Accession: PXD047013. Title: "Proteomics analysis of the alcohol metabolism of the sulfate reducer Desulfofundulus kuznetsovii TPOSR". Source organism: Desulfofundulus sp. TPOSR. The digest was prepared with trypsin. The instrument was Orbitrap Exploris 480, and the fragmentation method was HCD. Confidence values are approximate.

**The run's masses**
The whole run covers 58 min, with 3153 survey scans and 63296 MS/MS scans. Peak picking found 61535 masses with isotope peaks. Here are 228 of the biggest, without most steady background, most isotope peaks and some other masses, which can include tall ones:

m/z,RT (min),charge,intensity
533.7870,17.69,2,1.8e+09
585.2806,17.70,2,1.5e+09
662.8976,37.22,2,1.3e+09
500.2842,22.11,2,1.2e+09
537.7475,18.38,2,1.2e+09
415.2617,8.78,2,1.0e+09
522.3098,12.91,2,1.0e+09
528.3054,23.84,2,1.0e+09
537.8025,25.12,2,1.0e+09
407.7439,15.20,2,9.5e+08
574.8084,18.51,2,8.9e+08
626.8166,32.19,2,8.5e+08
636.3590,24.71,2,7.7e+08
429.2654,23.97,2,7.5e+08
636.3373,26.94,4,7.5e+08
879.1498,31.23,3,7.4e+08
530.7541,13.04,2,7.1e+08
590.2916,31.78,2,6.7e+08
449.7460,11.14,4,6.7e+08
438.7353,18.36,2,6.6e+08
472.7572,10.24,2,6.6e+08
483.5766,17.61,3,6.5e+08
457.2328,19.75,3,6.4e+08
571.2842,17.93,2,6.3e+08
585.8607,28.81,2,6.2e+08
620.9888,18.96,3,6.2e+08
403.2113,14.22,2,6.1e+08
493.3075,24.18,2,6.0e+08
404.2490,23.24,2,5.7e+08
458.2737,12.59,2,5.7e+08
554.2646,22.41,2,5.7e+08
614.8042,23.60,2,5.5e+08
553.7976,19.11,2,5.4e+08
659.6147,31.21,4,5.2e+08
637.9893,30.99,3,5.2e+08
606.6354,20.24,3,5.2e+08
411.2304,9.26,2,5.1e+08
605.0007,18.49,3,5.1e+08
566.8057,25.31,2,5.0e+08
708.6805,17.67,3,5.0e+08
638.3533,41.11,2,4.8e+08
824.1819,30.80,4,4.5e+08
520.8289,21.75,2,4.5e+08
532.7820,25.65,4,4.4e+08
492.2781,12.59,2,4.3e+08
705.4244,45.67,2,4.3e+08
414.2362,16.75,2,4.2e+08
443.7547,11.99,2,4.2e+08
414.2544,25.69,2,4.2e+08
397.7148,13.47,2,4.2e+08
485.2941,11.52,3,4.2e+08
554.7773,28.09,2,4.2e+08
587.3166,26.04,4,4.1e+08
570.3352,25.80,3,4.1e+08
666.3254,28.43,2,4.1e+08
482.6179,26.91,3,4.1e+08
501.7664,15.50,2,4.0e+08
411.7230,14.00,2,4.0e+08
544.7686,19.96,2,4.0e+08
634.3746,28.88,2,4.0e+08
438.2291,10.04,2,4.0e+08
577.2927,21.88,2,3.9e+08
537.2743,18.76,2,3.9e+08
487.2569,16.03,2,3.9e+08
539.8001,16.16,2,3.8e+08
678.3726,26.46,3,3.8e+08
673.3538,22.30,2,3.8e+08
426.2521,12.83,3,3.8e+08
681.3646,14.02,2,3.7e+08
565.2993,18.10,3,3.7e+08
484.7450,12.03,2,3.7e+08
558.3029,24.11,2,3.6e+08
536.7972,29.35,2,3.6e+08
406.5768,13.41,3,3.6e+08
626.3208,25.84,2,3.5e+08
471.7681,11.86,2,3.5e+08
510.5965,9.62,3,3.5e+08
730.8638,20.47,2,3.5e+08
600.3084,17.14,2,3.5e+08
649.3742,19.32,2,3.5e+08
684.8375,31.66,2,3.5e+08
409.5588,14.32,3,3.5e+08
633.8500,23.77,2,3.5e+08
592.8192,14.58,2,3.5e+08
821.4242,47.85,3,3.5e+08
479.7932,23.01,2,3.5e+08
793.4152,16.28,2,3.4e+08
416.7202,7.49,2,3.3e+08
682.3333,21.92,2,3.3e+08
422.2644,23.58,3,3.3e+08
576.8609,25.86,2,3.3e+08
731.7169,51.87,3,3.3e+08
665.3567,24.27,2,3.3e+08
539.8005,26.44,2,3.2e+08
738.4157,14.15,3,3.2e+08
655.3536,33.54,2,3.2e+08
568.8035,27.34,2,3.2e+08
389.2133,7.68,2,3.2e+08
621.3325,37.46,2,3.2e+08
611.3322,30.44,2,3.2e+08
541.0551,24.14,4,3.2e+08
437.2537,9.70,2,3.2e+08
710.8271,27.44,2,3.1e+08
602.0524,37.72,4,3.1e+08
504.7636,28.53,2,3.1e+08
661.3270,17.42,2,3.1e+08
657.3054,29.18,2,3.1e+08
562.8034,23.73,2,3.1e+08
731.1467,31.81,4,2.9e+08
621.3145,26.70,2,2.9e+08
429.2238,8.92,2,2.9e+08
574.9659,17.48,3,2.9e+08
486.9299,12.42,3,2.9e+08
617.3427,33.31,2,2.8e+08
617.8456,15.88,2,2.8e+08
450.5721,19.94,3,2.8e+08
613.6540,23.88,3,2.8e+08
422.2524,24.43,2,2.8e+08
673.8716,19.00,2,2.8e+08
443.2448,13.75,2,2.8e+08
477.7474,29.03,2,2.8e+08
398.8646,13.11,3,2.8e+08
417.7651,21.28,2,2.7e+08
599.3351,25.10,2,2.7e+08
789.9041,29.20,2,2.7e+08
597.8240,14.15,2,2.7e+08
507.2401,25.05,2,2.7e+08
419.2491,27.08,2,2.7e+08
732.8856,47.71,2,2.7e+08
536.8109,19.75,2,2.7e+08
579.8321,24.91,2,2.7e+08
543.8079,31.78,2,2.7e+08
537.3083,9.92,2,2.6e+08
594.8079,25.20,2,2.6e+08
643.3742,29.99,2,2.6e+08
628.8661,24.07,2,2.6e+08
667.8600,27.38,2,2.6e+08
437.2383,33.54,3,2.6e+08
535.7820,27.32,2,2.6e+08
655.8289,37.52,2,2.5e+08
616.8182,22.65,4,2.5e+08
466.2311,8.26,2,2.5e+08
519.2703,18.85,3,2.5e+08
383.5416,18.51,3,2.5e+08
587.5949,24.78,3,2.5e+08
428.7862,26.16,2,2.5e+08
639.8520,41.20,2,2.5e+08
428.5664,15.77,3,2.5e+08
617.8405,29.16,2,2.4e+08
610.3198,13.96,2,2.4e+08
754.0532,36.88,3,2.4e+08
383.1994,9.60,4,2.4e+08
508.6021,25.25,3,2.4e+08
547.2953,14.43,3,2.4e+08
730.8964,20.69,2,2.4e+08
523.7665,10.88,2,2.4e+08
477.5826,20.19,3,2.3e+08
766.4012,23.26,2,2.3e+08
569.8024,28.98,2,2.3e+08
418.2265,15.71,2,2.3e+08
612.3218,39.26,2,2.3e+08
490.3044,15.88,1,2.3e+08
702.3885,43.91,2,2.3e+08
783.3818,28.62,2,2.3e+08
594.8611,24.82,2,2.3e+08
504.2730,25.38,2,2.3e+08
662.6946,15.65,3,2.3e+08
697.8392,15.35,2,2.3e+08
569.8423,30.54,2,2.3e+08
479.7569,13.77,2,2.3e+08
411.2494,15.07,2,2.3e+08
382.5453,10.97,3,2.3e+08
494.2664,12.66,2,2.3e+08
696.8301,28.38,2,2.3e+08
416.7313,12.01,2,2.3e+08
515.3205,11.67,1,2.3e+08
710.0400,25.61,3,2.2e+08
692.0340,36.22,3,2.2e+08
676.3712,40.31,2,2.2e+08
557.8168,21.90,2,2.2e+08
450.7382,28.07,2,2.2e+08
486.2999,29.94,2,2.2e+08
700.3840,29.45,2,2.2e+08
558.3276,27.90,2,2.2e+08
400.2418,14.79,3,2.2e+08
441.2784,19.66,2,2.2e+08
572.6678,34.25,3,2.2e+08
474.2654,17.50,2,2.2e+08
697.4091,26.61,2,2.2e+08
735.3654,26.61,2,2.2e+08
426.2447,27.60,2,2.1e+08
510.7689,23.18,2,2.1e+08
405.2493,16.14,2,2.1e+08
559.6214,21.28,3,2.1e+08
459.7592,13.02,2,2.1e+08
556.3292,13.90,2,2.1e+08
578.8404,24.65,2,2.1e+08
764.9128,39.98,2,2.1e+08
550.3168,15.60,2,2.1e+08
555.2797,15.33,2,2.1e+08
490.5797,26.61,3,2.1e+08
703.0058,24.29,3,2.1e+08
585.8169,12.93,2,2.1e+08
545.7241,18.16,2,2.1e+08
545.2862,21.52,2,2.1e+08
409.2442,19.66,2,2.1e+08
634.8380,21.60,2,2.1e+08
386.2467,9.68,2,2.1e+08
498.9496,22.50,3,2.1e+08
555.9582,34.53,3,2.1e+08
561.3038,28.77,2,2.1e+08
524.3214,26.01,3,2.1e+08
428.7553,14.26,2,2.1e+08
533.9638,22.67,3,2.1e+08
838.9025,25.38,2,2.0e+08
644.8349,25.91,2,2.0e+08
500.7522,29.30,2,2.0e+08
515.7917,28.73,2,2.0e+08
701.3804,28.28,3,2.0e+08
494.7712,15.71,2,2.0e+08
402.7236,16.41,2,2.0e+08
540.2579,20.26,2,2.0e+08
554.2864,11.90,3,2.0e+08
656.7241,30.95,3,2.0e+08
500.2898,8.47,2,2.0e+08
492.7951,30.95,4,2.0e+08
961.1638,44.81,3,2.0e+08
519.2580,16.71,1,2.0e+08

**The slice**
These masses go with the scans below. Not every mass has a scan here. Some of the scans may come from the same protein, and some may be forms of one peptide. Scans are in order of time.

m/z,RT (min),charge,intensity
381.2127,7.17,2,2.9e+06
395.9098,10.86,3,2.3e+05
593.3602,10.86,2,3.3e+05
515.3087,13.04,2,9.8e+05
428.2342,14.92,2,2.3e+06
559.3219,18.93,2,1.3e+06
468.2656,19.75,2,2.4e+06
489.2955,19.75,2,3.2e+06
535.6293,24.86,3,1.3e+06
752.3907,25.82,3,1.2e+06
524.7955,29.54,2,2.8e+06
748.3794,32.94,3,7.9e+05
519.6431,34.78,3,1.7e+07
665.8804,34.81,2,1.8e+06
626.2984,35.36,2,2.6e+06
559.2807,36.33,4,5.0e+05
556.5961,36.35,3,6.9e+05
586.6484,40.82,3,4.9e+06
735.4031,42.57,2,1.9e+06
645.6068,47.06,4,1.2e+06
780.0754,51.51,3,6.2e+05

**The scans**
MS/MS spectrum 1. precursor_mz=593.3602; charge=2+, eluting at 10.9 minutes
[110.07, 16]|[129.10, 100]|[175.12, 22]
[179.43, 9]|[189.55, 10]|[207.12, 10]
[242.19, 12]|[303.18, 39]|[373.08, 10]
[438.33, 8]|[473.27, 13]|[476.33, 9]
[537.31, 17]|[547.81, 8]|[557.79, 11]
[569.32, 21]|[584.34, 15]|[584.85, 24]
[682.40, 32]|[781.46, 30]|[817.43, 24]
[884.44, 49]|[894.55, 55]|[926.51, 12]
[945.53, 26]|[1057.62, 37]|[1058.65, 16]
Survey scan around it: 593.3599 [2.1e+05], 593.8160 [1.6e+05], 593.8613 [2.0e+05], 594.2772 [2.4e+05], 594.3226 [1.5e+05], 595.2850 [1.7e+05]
Peak identities:
m/z 175.12: y1 +R
m/z 569.32: y4 +EHK
m/z 682.40: y5 +L
m/z 781.46: y6 +V
m/z 894.55: y7 +L
m/z 1057.62: y8 +Y
m/z 584.85: precursor-NH3^2
m/z 110.07: imm(H)
Candidate: KYLVLEHKR
How sure: 0.99

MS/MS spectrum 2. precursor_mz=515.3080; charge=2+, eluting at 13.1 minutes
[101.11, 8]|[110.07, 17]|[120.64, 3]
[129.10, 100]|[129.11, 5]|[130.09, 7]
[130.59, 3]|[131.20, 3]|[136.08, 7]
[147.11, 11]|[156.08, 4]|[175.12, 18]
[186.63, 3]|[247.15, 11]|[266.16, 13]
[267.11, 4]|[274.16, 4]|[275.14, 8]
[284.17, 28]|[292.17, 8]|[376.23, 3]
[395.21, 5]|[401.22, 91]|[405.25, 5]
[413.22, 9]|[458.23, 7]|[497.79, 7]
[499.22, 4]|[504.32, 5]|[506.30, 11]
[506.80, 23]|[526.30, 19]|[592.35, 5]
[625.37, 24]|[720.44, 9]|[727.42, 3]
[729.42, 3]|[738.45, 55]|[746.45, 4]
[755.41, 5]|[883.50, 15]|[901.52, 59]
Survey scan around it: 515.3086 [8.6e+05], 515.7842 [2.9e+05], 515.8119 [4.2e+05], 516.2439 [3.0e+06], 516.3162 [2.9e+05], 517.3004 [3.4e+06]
Relative to scan 1, this peptide measures about 156.10 Da lighter. Moved by the same mass: scan 1's y4 to 413.22 (y3 here), y5 to 526.30 (y4 here), y6 to 625.37 (y5 here), y7 to 738.45 (y6 here), y8 to 901.52 (y7 here).
Peak identities:
m/z 147.11: y1 +K
m/z 284.17: y2 +H
m/z 413.22: y3 +E
m/z 526.30: y4 +L
m/z 625.37: y5 +V
m/z 738.45: y6 +L
m/z 901.52: y7 +Y
m/z 292.17: b2 +KY
m/z 405.25: b3 +L
m/z 504.32: b4 +V
m/z 746.45: b6 +LE
m/z 883.50: b7 +H
m/z 129.10: y1-H2O
m/z 130.09: y1-NH3
m/z 266.16: y2-H2O
m/z 395.21: y3-H2O
m/z 720.44: y6-H2O
m/z 274.16: b2-H2O
m/z 275.14: b2-NH3
m/z 729.42: b6-NH3
m/z 101.11: a1
m/z 506.30: precursor-H2O^2
m/z 506.80: precursor-NH3^2
m/z 267.11: internal EH
m/z 110.07: imm(H)
m/z 136.08: imm(Y)
Candidate: KYLVLEHK
How sure: 0.90

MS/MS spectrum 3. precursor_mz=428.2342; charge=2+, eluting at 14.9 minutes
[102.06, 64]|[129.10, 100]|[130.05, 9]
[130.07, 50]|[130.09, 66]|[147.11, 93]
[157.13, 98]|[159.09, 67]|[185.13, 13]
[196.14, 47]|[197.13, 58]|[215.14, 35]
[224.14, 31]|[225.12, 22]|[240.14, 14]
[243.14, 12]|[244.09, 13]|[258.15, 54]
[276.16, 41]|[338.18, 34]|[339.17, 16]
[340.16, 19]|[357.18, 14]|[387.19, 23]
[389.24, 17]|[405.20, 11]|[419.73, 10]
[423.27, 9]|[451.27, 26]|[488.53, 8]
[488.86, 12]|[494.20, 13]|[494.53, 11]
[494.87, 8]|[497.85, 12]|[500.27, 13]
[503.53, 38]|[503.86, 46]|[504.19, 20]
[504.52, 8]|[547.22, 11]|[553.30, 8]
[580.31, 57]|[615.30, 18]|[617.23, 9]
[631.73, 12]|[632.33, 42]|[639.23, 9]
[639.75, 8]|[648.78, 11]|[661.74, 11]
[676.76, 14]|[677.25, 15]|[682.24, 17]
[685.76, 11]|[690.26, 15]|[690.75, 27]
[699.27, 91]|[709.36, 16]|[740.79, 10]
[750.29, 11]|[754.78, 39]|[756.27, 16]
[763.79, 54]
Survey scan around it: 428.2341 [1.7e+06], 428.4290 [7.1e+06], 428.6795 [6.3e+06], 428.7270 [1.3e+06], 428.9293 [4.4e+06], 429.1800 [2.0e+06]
Peak identities:
m/z 147.11: y1 +K
m/z 276.16: y2 +E
m/z 405.20: y3 +E
m/z 338.18: b3 +IHS
m/z 451.27: b4 +I
m/z 580.31: b5 +E
m/z 709.36: b6 +E
m/z 129.10: y1-H2O
m/z 130.09: y1-NH3
m/z 258.15: y2-H2O
m/z 387.19: y3-H2O
m/z 500.27: y4-H2O
m/z 102.06: imm(E)
Candidate: IHSIEEK
How sure: 0.65
Runners-up: LHSLEEK (prob. 0.15)
I/L variants: identical fragment masses.

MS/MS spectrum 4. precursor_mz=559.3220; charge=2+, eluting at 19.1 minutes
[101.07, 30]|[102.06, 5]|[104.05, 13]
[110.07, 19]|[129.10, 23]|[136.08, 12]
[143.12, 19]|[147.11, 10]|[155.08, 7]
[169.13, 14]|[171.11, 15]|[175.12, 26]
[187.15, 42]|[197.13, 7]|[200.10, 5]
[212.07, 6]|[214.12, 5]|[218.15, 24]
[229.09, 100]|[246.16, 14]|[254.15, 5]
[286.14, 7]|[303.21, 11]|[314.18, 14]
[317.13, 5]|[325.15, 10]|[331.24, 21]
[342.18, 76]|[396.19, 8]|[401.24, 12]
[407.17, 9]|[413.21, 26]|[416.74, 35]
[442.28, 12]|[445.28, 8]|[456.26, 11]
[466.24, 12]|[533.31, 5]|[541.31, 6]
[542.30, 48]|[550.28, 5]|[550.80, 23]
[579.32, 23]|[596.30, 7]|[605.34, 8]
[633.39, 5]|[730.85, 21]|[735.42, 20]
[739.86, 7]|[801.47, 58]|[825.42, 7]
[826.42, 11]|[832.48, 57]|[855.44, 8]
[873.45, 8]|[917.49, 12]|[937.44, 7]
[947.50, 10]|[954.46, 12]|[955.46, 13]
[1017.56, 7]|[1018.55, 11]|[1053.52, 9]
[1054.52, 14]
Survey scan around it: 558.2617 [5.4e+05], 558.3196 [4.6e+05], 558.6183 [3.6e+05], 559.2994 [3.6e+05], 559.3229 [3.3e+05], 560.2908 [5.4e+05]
Peak identities: -
Candidate: no peptide assigned

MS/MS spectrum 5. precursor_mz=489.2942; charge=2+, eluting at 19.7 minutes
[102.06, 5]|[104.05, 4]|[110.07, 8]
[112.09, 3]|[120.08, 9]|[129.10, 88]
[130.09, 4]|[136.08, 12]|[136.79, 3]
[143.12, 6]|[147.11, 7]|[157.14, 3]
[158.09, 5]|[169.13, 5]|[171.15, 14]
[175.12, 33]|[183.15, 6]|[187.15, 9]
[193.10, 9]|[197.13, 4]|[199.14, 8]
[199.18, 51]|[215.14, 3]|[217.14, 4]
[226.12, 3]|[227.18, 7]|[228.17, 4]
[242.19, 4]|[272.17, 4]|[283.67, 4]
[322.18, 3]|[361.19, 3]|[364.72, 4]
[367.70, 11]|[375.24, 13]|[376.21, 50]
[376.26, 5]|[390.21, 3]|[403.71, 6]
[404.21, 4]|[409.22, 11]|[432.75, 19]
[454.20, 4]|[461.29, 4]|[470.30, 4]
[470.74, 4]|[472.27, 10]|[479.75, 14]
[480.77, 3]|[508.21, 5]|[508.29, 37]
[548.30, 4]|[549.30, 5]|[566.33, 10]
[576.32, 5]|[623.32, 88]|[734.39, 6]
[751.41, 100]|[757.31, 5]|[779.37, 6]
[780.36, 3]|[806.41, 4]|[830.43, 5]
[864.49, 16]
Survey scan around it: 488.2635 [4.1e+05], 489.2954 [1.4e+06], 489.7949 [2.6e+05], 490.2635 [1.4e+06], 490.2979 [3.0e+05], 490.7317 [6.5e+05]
Peak identities:
m/z 175.12: y1 +R
m/z 322.18: y2 +F
m/z 409.22: y3 +S
m/z 508.29: y4 +V
m/z 623.32: y5 +D
m/z 751.41: y6 +K
m/z 376.21: y6^2
m/z 864.49: y7 +L
m/z 432.75: y7^2
m/z 227.18: b2 +LL
m/z 470.30: b4 +KD
m/z 158.09: y1-NH3
m/z 734.39: y6-NH3
m/z 367.70: y6-NH3^2
m/z 199.18: a2
m/z 242.19: internal LK
m/z 112.09: imm(R-NH3)
m/z 120.08: imm(F)
Candidate: LLKDVSFR
How sure: 0.98

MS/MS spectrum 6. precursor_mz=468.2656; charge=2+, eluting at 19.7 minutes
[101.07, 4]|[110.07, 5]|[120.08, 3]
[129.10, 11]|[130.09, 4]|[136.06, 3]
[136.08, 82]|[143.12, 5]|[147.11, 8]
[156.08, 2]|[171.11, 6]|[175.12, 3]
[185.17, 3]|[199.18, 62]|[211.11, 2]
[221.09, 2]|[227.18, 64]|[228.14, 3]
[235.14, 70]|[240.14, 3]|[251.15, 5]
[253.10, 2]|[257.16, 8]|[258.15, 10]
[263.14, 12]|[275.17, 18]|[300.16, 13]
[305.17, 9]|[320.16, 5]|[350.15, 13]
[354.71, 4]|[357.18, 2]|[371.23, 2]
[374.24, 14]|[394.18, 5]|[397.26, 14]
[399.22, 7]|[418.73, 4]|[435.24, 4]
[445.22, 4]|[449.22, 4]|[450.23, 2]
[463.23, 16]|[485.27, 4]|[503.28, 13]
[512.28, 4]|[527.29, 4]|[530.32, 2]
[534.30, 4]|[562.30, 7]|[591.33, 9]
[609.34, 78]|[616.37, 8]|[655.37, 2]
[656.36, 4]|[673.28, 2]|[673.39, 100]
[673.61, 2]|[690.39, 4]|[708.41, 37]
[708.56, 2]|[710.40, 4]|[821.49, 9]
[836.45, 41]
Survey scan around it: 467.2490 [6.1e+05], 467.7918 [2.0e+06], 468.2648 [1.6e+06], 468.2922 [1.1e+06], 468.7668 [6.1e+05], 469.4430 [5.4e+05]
Peak identities:
m/z 147.11: y1 +K
m/z 275.17: y2 +Q
m/z 374.24: y3 +V
m/z 503.28: y4 +E
m/z 616.37: y5 +I
m/z 673.39: y6 +G
m/z 836.45: y7 +Y
m/z 418.73: y7^2
m/z 263.14: b2 +VY
m/z 320.16: b3 +G
m/z 129.10: y1-H2O
m/z 130.09: y1-NH3
m/z 257.16: y2-H2O
m/z 258.15: y2-NH3
m/z 485.27: y4-H2O
m/z 656.36: y6-NH3
m/z 235.14: a2
m/z 143.12: internal GI-CO
m/z 171.11: internal GI
m/z 221.09: internal YG
m/z 228.14: internal VQ
m/z 300.16: internal GIE
m/z 101.07: imm(Q)
m/z 136.08: imm(Y)
Candidate: VYGIEVQK
How sure: 0.99

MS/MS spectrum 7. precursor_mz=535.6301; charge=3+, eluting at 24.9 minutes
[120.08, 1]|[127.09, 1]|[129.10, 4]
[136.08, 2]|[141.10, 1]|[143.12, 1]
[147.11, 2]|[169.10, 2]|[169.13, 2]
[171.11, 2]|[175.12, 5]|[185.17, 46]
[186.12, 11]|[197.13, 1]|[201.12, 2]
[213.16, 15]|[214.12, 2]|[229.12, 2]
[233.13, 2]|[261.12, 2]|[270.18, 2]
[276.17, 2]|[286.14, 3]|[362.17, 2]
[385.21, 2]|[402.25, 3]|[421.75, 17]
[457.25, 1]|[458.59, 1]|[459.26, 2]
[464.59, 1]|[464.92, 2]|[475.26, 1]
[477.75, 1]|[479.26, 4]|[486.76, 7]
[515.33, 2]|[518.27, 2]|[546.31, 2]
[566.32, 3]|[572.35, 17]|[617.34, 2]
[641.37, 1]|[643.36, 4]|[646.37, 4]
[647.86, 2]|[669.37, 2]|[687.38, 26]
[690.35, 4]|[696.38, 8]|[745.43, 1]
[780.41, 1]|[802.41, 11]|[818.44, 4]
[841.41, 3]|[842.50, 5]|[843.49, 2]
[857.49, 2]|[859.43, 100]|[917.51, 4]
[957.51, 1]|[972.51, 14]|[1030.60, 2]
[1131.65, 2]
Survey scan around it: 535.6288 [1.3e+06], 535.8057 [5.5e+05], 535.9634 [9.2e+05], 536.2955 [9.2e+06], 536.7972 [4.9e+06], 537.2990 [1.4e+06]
Peak identities:
m/z 175.12: y1 +R
m/z 276.17: y2 +T
m/z 690.35: y6
m/z 818.44: y7 +K
m/z 917.51: y8 +V
m/z 459.26: y8^2
m/z 1030.60: y9 +I
m/z 1131.65: y10 +T
m/z 566.32: y10^2
m/z 647.86: y11^2 +Y
m/z 696.38: y12^2 +P
m/z 464.59: y12^3
m/z 214.12: b2 +NV
m/z 687.38: y12-H2O^2
m/z 186.12: a2
m/z 286.14: internal GDL
m/z 362.17: internal PYT
m/z 475.26: internal PYTI
m/z 136.08: imm(Y)
m/z 464.92: y12^3 isotope
Candidate: NVPYTIVKGDLETR
How sure: 0.99

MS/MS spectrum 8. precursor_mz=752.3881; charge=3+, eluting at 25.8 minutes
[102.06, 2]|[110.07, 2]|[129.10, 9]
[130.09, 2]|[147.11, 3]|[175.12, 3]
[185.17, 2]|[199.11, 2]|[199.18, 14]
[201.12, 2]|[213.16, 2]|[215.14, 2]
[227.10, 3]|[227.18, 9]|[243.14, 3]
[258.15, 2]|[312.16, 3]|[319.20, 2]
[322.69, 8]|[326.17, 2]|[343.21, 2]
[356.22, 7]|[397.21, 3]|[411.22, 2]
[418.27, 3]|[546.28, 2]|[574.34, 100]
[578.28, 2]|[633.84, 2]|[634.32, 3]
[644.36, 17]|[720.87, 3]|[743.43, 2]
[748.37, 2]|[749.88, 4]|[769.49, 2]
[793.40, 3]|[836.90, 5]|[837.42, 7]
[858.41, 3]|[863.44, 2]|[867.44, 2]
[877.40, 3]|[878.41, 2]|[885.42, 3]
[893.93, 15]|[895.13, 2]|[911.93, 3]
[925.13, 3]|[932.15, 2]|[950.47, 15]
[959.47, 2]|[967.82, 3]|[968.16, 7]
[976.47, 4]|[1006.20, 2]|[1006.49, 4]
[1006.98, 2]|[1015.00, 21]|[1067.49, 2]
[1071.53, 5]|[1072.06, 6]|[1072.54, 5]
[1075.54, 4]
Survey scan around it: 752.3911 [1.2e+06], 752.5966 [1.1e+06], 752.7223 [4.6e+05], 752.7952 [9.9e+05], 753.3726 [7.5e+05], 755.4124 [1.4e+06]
Peak identities:
m/z 175.12: y1 +R
m/z 546.28: y4 +HYA
m/z 749.88: y12^2
m/z 793.40: y13^2 +S
m/z 836.90: y14^2 +S
m/z 893.93: y15^2 +N
m/z 950.47: y16^2 +I
m/z 1015.00: y17^2 +E
m/z 1071.53: y18^2 +L
m/z 227.18: b2 +IL
m/z 356.22: b3 +E
m/z 885.42: y7-NH3
m/z 199.18: a2
m/z 102.06: imm(E)
m/z 110.07: imm(H)
Candidate: ILEINSSPDRLDLNEHYAR
How sure: 0.99

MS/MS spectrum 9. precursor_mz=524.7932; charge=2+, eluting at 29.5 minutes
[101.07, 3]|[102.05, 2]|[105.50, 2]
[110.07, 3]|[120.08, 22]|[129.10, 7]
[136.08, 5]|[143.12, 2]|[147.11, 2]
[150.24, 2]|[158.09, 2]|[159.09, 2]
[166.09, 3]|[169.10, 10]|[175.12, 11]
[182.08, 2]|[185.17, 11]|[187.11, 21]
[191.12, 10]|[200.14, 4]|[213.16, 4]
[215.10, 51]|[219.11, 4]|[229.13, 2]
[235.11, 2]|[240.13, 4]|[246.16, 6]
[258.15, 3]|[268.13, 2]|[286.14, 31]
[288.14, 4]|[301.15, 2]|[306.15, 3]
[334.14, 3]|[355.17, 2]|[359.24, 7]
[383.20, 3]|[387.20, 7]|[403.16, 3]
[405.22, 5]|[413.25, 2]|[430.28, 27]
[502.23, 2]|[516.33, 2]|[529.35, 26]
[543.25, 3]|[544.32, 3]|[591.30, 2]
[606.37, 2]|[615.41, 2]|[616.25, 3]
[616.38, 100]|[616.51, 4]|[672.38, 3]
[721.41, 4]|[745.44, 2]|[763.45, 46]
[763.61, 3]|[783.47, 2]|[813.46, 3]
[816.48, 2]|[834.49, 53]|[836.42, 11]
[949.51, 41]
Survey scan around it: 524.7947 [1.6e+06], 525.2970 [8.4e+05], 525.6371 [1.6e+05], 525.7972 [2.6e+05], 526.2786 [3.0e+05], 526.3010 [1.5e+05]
Peak identities:
m/z 175.12: y1 +R
m/z 246.16: y2 +A
m/z 359.24: y3 +L
m/z 430.28: y4 +A
m/z 529.35: y5 +V
m/z 616.38: y6 +S
m/z 763.45: y7 +F
m/z 834.49: y8 +A
m/z 949.51: y9 +D
m/z 215.10: b2 +VD
m/z 286.14: b3 +A
m/z 158.09: y1-NH3
m/z 229.13: y2-NH3
m/z 413.25: y4-NH3
m/z 745.44: y7-H2O
m/z 816.48: y8-H2O
m/z 268.13: b3-H2O
m/z 502.23: b5-H2O
m/z 187.11: a2
m/z 258.15: a3
m/z 191.12: internal AF-CO
m/z 219.11: internal AF
m/z 235.11: internal FS
m/z 288.14: internal AFS-H2O
m/z 306.15: internal AFS
m/z 405.22: internal AFSV
m/z 120.08: imm(F)
Candidate: VDAFSVALAR
How sure: 0.99

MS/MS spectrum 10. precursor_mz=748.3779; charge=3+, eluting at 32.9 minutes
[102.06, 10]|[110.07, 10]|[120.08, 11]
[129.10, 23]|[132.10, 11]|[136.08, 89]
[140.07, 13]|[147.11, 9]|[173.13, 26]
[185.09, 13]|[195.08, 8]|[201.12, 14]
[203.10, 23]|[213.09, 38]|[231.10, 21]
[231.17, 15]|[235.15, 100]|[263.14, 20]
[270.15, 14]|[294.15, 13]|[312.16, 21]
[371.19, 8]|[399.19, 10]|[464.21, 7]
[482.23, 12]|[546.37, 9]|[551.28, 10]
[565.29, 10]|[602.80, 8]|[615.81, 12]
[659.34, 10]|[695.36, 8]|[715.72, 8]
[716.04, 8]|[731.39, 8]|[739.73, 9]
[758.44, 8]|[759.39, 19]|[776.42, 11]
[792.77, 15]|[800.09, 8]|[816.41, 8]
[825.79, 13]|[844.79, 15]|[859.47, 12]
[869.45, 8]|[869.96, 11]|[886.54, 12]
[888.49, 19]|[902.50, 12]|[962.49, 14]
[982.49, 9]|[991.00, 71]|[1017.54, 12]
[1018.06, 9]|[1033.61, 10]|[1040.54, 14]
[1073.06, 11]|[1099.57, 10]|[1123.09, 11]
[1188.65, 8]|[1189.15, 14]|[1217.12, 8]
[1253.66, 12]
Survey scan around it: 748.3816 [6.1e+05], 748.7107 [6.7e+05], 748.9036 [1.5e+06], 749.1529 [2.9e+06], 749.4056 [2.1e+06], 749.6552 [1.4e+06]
Peak identities:
m/z 147.11: y1 +K
m/z 546.37: y5
m/z 776.42: y13^2
m/z 962.49: y16^2 +GEW
m/z 991.00: y17^2 +G
m/z 1040.54: y18^2 +V
m/z 263.14: b2 +YV
m/z 129.10: y1-H2O
m/z 201.12: y4-NH3^2
m/z 982.49: y17-NH3^2
m/z 235.15: a2
m/z 102.06: imm(E)
m/z 136.08: imm(Y)
Candidate: YVGGEWNT[+27.9949]IYKDWGKTAVK
How sure: 0.20
Runners-up: YVGGEWNTIYK[+27.9949]DWGKTAVK (prob. 0.10)
Localization is not certain.

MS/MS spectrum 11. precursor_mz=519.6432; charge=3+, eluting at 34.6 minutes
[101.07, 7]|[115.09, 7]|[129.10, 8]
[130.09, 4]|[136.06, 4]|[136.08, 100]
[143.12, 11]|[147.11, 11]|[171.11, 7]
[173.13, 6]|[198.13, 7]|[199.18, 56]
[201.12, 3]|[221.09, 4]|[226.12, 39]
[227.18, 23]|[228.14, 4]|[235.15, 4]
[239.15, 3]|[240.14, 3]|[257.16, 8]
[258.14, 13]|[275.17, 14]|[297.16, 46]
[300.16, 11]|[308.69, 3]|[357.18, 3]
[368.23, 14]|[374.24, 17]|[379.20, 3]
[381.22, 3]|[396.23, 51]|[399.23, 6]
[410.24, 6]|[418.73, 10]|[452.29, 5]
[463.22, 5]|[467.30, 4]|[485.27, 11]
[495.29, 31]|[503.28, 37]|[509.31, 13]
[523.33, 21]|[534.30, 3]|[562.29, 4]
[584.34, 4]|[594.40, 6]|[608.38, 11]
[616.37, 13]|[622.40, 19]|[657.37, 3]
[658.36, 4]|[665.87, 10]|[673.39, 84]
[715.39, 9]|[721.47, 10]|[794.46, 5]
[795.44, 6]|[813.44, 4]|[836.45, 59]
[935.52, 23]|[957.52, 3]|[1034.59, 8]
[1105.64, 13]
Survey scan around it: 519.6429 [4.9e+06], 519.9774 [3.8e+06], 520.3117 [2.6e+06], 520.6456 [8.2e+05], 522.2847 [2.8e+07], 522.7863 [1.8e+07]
Compared with scan 6, this peptide measures about 621.39 Da heavier. Recurring here: scan 6's y1, y2, y3, y4, y5, y6, y7 and y7^2.
Peak identities:
m/z 147.11: y1 +K
m/z 275.17: y2 +Q
m/z 374.24: y3 +V
m/z 503.28: y4 +E
m/z 616.37: y5 +I
m/z 308.69: y5^2
m/z 673.39: y6 +G
m/z 836.45: y7 +Y
m/z 418.73: y7^2
m/z 935.52: y8 +V
m/z 1034.59: y9 +V
m/z 1105.64: y10 +A
m/z 665.87: y12^2 +PQ
m/z 227.18: b2 +LL
m/z 452.29: b4 +PQ
m/z 523.33: b5 +A
m/z 622.40: b6 +V
m/z 721.47: b7 +V
m/z 129.10: y1-H2O
m/z 130.09: y1-NH3
m/z 257.16: y2-H2O
m/z 258.14: y2-NH3
m/z 485.27: y4-H2O
m/z 657.37: y12-NH3^2
m/z 199.18: a2
m/z 594.40: a6
m/z 143.12: internal AV-CO
m/z 171.11: internal AV
m/z 198.13: internal PQ-CO
m/z 221.09: internal YG
m/z 226.12: internal PQ
m/z 228.14: internal VQ
m/z 297.16: internal PQA
m/z 300.16: internal GIE
m/z 396.23: internal PQAV
m/z 399.23: internal GIEV
m/z 410.24: internal LPQA
m/z 463.22: internal YGIE
m/z 495.29: internal PQAVV
m/z 658.36: internal PQAVVY
m/z 101.07: imm(Q)
m/z 136.08: imm(Y)
Candidate: LLPQAVVYGIEVQK
How sure: 0.99

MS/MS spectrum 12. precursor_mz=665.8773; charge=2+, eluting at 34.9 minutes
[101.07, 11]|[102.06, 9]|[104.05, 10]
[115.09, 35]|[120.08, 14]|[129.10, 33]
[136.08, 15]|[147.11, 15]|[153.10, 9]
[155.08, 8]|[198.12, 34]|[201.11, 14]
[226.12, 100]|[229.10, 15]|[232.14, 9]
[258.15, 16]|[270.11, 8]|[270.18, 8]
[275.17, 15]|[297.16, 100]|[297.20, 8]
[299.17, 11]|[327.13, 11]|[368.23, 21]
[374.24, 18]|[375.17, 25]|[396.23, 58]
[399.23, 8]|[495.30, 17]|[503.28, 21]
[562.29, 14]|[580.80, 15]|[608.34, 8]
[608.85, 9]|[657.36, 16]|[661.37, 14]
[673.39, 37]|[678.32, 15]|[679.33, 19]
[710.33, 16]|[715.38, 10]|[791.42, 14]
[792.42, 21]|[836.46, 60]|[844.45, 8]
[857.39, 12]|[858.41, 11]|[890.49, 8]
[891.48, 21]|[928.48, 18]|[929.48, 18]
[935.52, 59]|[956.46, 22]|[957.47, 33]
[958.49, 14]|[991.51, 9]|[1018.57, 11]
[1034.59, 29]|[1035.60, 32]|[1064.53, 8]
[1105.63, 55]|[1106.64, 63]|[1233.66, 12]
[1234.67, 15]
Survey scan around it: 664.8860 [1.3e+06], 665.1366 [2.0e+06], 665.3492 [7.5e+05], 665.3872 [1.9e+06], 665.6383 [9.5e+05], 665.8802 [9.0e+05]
Compared with scan 11, this peptide measures about 226.17 Da lighter. The peaks in common include scan 11's y2, y3, y4, y6, y7, y8, y9 and y10. Moved by the same mass: that scan's b4 to 226.12 (b2 here), b5 to 297.16 (b3 here), b6 to 396.23 (b4 here), b7 to 495.30 (b5 here).
Peak identities:
m/z 147.11: y1 +K
m/z 275.17: y2 +Q
m/z 374.24: y3 +V
m/z 503.28: y4 +E
m/z 673.39: y6 +GI
m/z 836.46: y7 +Y
m/z 935.52: y8 +V
m/z 1034.59: y9 +V
m/z 1105.63: y10 +A
m/z 226.12: b2 +PQ
m/z 297.16: b3 +A
m/z 396.23: b4 +V
m/z 495.30: b5 +V
m/z 715.38: b7 +YG
m/z 129.10: y1-H2O
m/z 258.15: y2-NH3
m/z 608.34: y11-H2O^2
m/z 198.12: a2
m/z 368.23: a4
m/z 657.36: precursor-NH3^2
m/z 270.18: internal AVV
m/z 299.17: internal QAV
m/z 399.23: internal GIEV
m/z 101.07: imm(Q)
m/z 102.06: imm(E)
m/z 136.08: imm(Y)
m/z 608.85: y11-H2O^2 isotope
m/z 1106.64: y10 isotope
Candidate: PQAVVYGIEVQK
How sure: 0.99

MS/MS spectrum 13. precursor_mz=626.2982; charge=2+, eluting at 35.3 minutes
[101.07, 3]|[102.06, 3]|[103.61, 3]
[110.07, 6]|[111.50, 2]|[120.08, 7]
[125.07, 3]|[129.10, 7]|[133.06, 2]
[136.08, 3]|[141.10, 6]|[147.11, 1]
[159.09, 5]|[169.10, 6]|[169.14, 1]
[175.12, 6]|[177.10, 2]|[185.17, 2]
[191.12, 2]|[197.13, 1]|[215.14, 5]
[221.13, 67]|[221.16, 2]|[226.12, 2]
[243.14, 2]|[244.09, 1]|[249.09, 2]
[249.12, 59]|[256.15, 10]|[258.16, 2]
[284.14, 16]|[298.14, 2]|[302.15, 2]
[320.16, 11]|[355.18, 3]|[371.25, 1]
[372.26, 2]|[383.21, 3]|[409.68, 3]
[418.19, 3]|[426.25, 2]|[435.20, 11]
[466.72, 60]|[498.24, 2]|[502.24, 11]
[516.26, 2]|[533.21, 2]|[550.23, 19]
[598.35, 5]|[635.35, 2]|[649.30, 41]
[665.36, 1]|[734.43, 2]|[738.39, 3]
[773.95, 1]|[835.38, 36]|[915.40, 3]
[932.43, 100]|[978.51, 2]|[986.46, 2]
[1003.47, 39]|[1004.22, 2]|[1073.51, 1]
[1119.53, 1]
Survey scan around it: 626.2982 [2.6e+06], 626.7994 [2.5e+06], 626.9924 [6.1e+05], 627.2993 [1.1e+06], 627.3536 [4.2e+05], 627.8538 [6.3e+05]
Peak identities:
m/z 175.12: y1 +R
m/z 435.20: y3 +ME
m/z 550.23: y4 +D
m/z 649.30: y5 +V
m/z 835.38: y6 +W
m/z 418.19: y6^2
m/z 932.43: y7 +P
m/z 466.72: y7^2
m/z 1003.47: y8 +A
m/z 502.24: y8^2
m/z 249.12: b2 +TF
m/z 320.16: b3 +A
m/z 533.21: y4-NH3
m/z 409.68: y6-NH3^2
m/z 915.40: y7-NH3
m/z 302.15: b3-H2O
m/z 221.13: a2
m/z 141.10: internal AP-CO
m/z 169.10: internal AP
m/z 256.15: internal PW-CO
m/z 284.14: internal PW
m/z 355.18: internal APW
m/z 383.21: internal PWV
m/z 498.24: internal PWVD
m/z 102.06: imm(E)
m/z 120.08: imm(F)
m/z 159.09: imm(W)
Candidate: TFAPWVDMER
How sure: 0.99

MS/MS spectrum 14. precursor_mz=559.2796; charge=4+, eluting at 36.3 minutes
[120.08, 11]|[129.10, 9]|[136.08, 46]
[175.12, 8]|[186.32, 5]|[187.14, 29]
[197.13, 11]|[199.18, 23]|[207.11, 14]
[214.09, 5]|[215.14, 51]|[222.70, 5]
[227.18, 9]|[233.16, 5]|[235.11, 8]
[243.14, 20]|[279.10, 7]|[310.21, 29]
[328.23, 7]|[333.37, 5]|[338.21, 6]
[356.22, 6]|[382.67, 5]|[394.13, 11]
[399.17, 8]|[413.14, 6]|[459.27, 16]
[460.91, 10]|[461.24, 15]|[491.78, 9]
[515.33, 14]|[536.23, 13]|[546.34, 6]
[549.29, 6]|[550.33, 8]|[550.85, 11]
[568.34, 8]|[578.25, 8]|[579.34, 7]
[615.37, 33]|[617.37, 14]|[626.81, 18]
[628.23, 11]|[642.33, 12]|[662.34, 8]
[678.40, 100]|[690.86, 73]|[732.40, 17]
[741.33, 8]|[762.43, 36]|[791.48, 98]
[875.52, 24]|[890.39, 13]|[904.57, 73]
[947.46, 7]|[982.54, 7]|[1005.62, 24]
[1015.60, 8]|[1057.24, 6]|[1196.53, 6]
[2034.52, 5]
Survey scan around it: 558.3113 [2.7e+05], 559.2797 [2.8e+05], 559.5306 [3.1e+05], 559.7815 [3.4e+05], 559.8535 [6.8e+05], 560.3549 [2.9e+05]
Peak identities:
m/z 546.34: y5
m/z 617.37: y6 +A
m/z 732.40: y7 +D
m/z 982.54: y9 +HI
m/z 491.78: y9^2
m/z 549.29: y10^2 +D
m/z 642.33: y11^2 +W
m/z 690.86: y12^2 +P
m/z 460.91: y12^3
m/z 235.11: b2 +YA
m/z 628.23: b5 +YDD
m/z 741.33: b6 +L
m/z 129.10: y1-H2O
m/z 207.11: a2
m/z 394.13: internal YDD
m/z 399.17: internal PWD
m/z 536.23: internal PWDH
m/z 136.08: imm(Y)
m/z 461.24: y12^3 isotope
Candidate: YAYDDLLPWDHIDAGVSRK
How sure: 0.99
Further peaks fit a co-eluting peptide: LTIIYNIIR, 2+, precursor 559.85. Ions: y1 175.12, b2 215.14, b3 328.23, y4 515.33, y5 678.40, y6 791.48, y7 904.57, y8 1005.62

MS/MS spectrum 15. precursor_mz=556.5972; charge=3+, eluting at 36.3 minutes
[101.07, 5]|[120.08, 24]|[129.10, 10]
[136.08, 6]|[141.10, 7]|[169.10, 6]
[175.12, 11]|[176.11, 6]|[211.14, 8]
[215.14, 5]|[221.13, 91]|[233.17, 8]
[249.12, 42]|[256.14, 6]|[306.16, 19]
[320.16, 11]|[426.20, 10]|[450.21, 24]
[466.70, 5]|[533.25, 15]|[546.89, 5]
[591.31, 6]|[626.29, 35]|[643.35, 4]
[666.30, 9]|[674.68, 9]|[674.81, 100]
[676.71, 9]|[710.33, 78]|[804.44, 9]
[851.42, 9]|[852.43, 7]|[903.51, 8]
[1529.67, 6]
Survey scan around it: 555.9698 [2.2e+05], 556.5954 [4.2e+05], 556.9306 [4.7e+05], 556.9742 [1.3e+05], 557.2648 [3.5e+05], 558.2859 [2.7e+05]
Compared with scan 13, this peptide measures about 416.19 Da heavier. Recurring here: that scan's b2, b3 and y1. Moved by the same mass, divided by the ion's charge: that scan's y6^2 to 626.29 (y9^2 here), y7^2 to 674.81 (y10^2 here), y8^2 to 710.33 (y11^2 here).
Peak identities:
m/z 175.12: y1 +R
m/z 306.16: y2 +M
m/z 426.20: y6^2
m/z 533.25: y8^2 +VD
m/z 626.29: y9^2 +W
m/z 674.81: y10^2 +P
m/z 450.21: y10^3
m/z 710.33: y11^2 +A
m/z 249.12: b2 +TF
m/z 320.16: b3 +A
m/z 666.30: y10-NH3^2
m/z 221.13: a2
m/z 141.10: internal AP-CO
m/z 169.10: internal AP
m/z 120.08: imm(F)
Candidate: TFAPWVDMEREMR
How sure: 0.99

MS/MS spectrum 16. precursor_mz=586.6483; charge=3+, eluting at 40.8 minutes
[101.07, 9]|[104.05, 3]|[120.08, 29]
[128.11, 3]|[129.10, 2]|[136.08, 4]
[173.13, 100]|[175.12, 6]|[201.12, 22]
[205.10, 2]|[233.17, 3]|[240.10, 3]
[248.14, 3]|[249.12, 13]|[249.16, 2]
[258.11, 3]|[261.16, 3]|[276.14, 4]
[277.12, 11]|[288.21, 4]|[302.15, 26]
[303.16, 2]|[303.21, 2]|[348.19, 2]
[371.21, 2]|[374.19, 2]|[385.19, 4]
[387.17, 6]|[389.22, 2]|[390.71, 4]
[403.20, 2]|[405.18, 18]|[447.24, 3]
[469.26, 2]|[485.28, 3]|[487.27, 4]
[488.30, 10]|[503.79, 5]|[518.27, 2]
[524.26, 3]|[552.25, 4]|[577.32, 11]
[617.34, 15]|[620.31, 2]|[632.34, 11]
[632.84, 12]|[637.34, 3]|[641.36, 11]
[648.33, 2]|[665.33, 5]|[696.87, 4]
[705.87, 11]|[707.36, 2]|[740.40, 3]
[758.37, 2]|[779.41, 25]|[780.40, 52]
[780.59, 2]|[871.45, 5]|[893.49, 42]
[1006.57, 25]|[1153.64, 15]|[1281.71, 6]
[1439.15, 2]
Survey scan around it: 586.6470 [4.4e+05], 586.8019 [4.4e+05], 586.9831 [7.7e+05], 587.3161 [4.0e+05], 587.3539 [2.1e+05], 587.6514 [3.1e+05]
Peak identities:
m/z 175.12: y1 +R
m/z 303.21: y2 +K
m/z 488.30: y4 +GQ
m/z 617.34: y5 +E
m/z 780.40: y6 +Y
m/z 390.71: y6^2
m/z 893.49: y7 +L
m/z 447.24: y7^2
m/z 1006.57: y8 +L
m/z 503.79: y8^2
m/z 1153.64: y9 +F
m/z 577.32: y9^2
m/z 1281.71: y10 +Q
m/z 641.36: y10^2
m/z 705.87: y11^2 +E
m/z 779.41: y12^2 +F
m/z 201.12: b2 +SI
m/z 348.19: b3 +F
m/z 632.34: y10-H2O^2
m/z 632.84: y10-NH3^2
m/z 696.87: y11-H2O^2
m/z 173.13: a2
m/z 233.17: internal IF-CO
m/z 248.14: internal QF-CO
m/z 249.12: internal FE-CO
m/z 261.16: internal IF
m/z 276.14: internal QF
m/z 277.12: internal FE
m/z 387.17: internal FEQ-H2O
m/z 389.22: internal QFL
m/z 405.18: internal FEQ
m/z 518.27: internal IFEQ
m/z 552.25: internal FEQF
m/z 101.07: imm(Q)
m/z 120.08: imm(F)
m/z 136.08: imm(Y)
Candidate: SIFEQFLLYEGQKR
How sure: 0.99

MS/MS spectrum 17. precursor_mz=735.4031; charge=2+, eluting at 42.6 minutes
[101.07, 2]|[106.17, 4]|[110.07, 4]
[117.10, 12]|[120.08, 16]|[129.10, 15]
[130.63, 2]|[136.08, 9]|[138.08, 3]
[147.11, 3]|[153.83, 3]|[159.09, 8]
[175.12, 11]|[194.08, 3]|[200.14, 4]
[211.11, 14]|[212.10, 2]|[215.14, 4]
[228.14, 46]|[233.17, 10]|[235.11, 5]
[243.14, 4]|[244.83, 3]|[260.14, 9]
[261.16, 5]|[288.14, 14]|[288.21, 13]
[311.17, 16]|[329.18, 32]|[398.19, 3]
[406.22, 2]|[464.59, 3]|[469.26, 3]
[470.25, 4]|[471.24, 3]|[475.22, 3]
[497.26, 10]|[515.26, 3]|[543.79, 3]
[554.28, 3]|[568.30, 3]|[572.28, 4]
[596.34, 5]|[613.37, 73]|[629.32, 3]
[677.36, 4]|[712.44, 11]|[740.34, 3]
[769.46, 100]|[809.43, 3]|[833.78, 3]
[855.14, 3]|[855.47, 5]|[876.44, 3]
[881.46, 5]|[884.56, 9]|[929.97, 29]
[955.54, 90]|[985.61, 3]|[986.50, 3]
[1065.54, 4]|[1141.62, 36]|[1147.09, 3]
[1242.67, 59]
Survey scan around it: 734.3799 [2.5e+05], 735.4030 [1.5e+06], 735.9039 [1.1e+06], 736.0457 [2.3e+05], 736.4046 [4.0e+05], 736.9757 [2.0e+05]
Peak identities:
m/z 175.12: y1 +R
m/z 288.21: y2 +L
m/z 613.37: y5 +PVE
m/z 712.44: y6 +V
m/z 769.46: y7 +G
m/z 955.54: y8 +W
m/z 1141.62: y9 +W
m/z 1242.67: y10 +T
m/z 228.14: b2 +VQ
m/z 329.18: b3 +T
m/z 515.26: b4 +W
m/z 596.34: y5-NH3
m/z 677.36: y11-NH3^2
m/z 211.11: b2-NH3
m/z 311.17: b3-H2O
m/z 497.26: b4-H2O
m/z 200.14: a2
m/z 215.14: internal EL-CO
m/z 243.14: internal EL
m/z 260.14: internal TW-CO
m/z 288.14: internal TW
m/z 101.07: imm(Q)
m/z 159.09: imm(W)
Candidate: VQTWWGVPVELR
How sure: 0.99

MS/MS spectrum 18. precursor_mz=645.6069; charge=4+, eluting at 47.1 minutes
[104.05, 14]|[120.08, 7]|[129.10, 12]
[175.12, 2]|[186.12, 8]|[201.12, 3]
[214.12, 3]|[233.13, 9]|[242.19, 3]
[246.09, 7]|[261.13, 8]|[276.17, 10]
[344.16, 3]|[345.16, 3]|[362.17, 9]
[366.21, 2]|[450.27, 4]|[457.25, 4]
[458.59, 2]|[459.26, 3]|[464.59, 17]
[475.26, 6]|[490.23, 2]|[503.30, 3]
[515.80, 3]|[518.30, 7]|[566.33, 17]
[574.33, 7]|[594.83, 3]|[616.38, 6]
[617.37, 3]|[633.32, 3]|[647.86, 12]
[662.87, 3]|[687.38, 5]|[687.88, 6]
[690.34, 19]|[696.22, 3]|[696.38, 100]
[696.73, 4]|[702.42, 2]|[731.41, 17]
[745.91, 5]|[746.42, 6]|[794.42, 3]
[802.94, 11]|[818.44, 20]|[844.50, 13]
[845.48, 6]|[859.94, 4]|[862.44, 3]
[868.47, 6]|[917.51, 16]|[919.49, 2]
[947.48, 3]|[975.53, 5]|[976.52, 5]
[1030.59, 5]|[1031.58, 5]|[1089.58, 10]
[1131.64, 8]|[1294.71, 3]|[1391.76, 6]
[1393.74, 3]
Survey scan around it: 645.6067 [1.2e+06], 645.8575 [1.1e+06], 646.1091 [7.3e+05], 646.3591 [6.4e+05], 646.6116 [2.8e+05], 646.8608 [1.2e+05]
Compared with scan 7, this peptide measures about 974.53 Da heavier. The peaks in common include that scan's y8, y8^2, y9, y10, y10^2, y11^2, y12^2 and y12^3.
Peak identities:
m/z 175.12: y1 +R
m/z 276.17: y2 +T
m/z 518.30: y4 +LE
m/z 633.32: y5 +D
m/z 690.34: y6 +G
m/z 818.44: y7 +K
m/z 917.51: y8 +V
m/z 459.26: y8^2
m/z 1030.59: y9 +I
m/z 515.80: y9^2
m/z 1131.64: y10 +T
m/z 566.33: y10^2
m/z 1294.71: y11 +Y
m/z 647.86: y11^2
m/z 1391.76: y12 +P
m/z 696.38: y12^2
m/z 464.59: y12^3
m/z 745.91: y13^2 +V
m/z 802.94: y14^2 +N
m/z 868.47: y15^2 +M
m/z 242.19: b2 +IK
m/z 503.30: b4 +NF
m/z 616.38: b5 +L
m/z 731.41: b6 +D
m/z 366.21: b6^2
m/z 844.50: b7 +I
m/z 975.53: b8 +M
m/z 1089.58: b9 +N
m/z 594.83: b10^2 +V
m/z 687.38: y12-H2O^2
m/z 794.42: y14-NH3^2
m/z 859.94: y15-NH3^2
m/z 186.12: internal KG
m/z 214.12: internal NV
m/z 233.13: internal PY-CO
m/z 246.09: internal MN
m/z 261.13: internal PY
m/z 344.16: internal PYT-H2O
m/z 345.16: internal MNV
m/z 362.17: internal PYT
m/z 490.23: internal NFLD
m/z 574.33: internal PYTIV
m/z 702.42: internal PYTIVK
m/z 104.05: imm(M)
m/z 120.08: imm(F)
m/z 687.88: y12-H2O^2 isotope
m/z 746.42: y13^2 isotope
Candidate: IKNFLDIMNVPYTIVKGDLETR
How sure: 0.99

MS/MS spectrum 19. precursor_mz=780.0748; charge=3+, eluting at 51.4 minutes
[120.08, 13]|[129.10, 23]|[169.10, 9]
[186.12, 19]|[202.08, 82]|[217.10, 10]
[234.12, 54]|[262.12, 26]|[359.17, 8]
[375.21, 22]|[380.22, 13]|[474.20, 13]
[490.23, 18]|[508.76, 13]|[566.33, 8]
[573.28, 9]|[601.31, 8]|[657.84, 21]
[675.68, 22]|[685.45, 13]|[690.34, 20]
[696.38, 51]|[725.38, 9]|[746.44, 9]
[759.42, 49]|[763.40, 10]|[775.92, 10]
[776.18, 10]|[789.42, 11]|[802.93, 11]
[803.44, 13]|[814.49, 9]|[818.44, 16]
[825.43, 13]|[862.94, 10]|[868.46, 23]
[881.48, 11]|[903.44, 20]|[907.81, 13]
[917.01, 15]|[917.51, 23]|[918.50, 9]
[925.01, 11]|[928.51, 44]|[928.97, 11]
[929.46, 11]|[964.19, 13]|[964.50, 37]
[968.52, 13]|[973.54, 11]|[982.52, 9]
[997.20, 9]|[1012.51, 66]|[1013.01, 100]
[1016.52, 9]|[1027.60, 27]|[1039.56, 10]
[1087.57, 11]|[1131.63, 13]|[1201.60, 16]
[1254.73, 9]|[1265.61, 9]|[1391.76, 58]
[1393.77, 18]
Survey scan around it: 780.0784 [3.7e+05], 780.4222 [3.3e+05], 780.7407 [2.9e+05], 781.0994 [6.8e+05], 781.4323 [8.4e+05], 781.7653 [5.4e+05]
Relative to scan 18, the neutral mass is about 241.20 Da lighter. Shared peaks include that scan's y7, y8, y10, y10^2, y12, y12^2, y14^2 and y15^2.
Peak identities:
m/z 690.34: y6
m/z 818.44: y7 +K
m/z 917.51: y8 +V
m/z 1131.63: y10 +TI
m/z 566.33: y10^2
m/z 1391.76: y12 +PY
m/z 696.38: y12^2
m/z 802.93: y14^2 +NV
m/z 868.46: y15^2 +M
m/z 925.01: y16^2 +I
m/z 982.52: y17^2 +D
m/z 262.12: b2 +NF
m/z 375.21: b3 +L
m/z 490.23: b4 +D
m/z 929.46: b8-H2O
m/z 234.12: a2
m/z 359.17: internal IMN
m/z 474.20: internal DIMN
m/z 120.08: imm(F)
Candidate: NFLDIMNVPYTIVKGDLETR
How sure: 0.90

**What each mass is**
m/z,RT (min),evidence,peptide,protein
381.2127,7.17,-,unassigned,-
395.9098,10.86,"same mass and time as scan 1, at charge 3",KYLVLEHKR,Radical SAM family uncharacterized protein (A0A1M6FIS1)
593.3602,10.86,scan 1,KYLVLEHKR,Radical SAM family uncharacterized protein (A0A1M6FIS1)
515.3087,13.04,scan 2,KYLVLEHK,Radical SAM family uncharacterized protein (A0A1M6FIS1)
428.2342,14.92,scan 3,IHSIEEK (uncertain),-
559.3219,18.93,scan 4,unassigned,-
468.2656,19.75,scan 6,VYGIEVQK,Acetyltransferase (A0A1M6ELP2)
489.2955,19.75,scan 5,LLKDVSFR,Acetyltransferase (A0A1M6ELP2)
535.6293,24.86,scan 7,NVPYTIVKGDLETR,AAA domain-containing protein (A0A1M6IJX8)
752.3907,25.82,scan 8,ILEINSSPDRLDLNEHYAR,DNA-directed DNA polymerase (A0A1M6F6J7)
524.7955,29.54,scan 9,VDAFSVALAR,Radical SAM family uncharacterized protein (A0A1M6FIS1)
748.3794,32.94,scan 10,YVGGEWNT[+27.9949]IYKDWGKTAVK (only a guess),"Radical SAM family uncharacterized protein (A0A1M6FIS1), if the peptide is right"
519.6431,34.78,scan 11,LLPQAVVYGIEVQK,Acetyltransferase (A0A1M6ELP2)
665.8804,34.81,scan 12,PQAVVYGIEVQK,Acetyltransferase (A0A1M6ELP2)
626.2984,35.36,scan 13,TFAPWVDMER,Radical SAM family uncharacterized protein (A0A1M6FIS1)
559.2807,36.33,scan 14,YAYDDLLPWDHIDAGVSRK,Radical SAM family uncharacterized protein (A0A1M6FIS1)
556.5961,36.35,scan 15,TFAPWVDMEREMR,Radical SAM family uncharacterized protein (A0A1M6FIS1)
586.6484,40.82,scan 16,SIFEQFLLYEGQKR,AAA domain-containing protein (A0A1M6IJX8)
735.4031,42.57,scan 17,VQTWWGVPVELR,DNA-directed DNA polymerase (A0A1M6F6J7)
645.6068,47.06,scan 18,IKNFLDIMNVPYTIVKGDLETR,AAA domain-containing protein (A0A1M6IJX8)
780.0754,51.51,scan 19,NFLDIMNVPYTIVKGDLETR,AAA domain-containing protein (A0A1M6IJX8)

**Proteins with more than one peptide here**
- Scans 1, 2, 9, 13, 14 and 15: 6 peptides of Radical SAM family uncharacterized protein (SAMN02745219_01483, A0A1M6FIS1, Desulfofundulus thermosubterraneus). These scans cover residues 71-83, 344-353 and 554-580 of its 619 residues. Scan 10 may belong here too.
- Scans 5, 6, 11 and 12: 4 peptides of Acetyltransferase (SAMN02745219_01243, A0A1M6ELP2, Desulfofundulus thermosubterraneus). These scans cover residues 539-552 and 585-592 of its 671 residues.
- Scans 7, 16, 18 and 19: 4 peptides of AAA domain-containing protein (SAMN02745219_02353, A0A1M6IJX8, Desulfofundulus thermosubterraneus). These scans cover residues 57-70 and 154-175 of its 209 residues.
- Scans 8 and 17: 2 peptides of DNA-directed DNA polymerase (SAMN02745219_01380, A0A1M6F6J7, Desulfofundulus thermosubterraneus). These scans cover residues 232-243 and 516-534 of its 593 residues.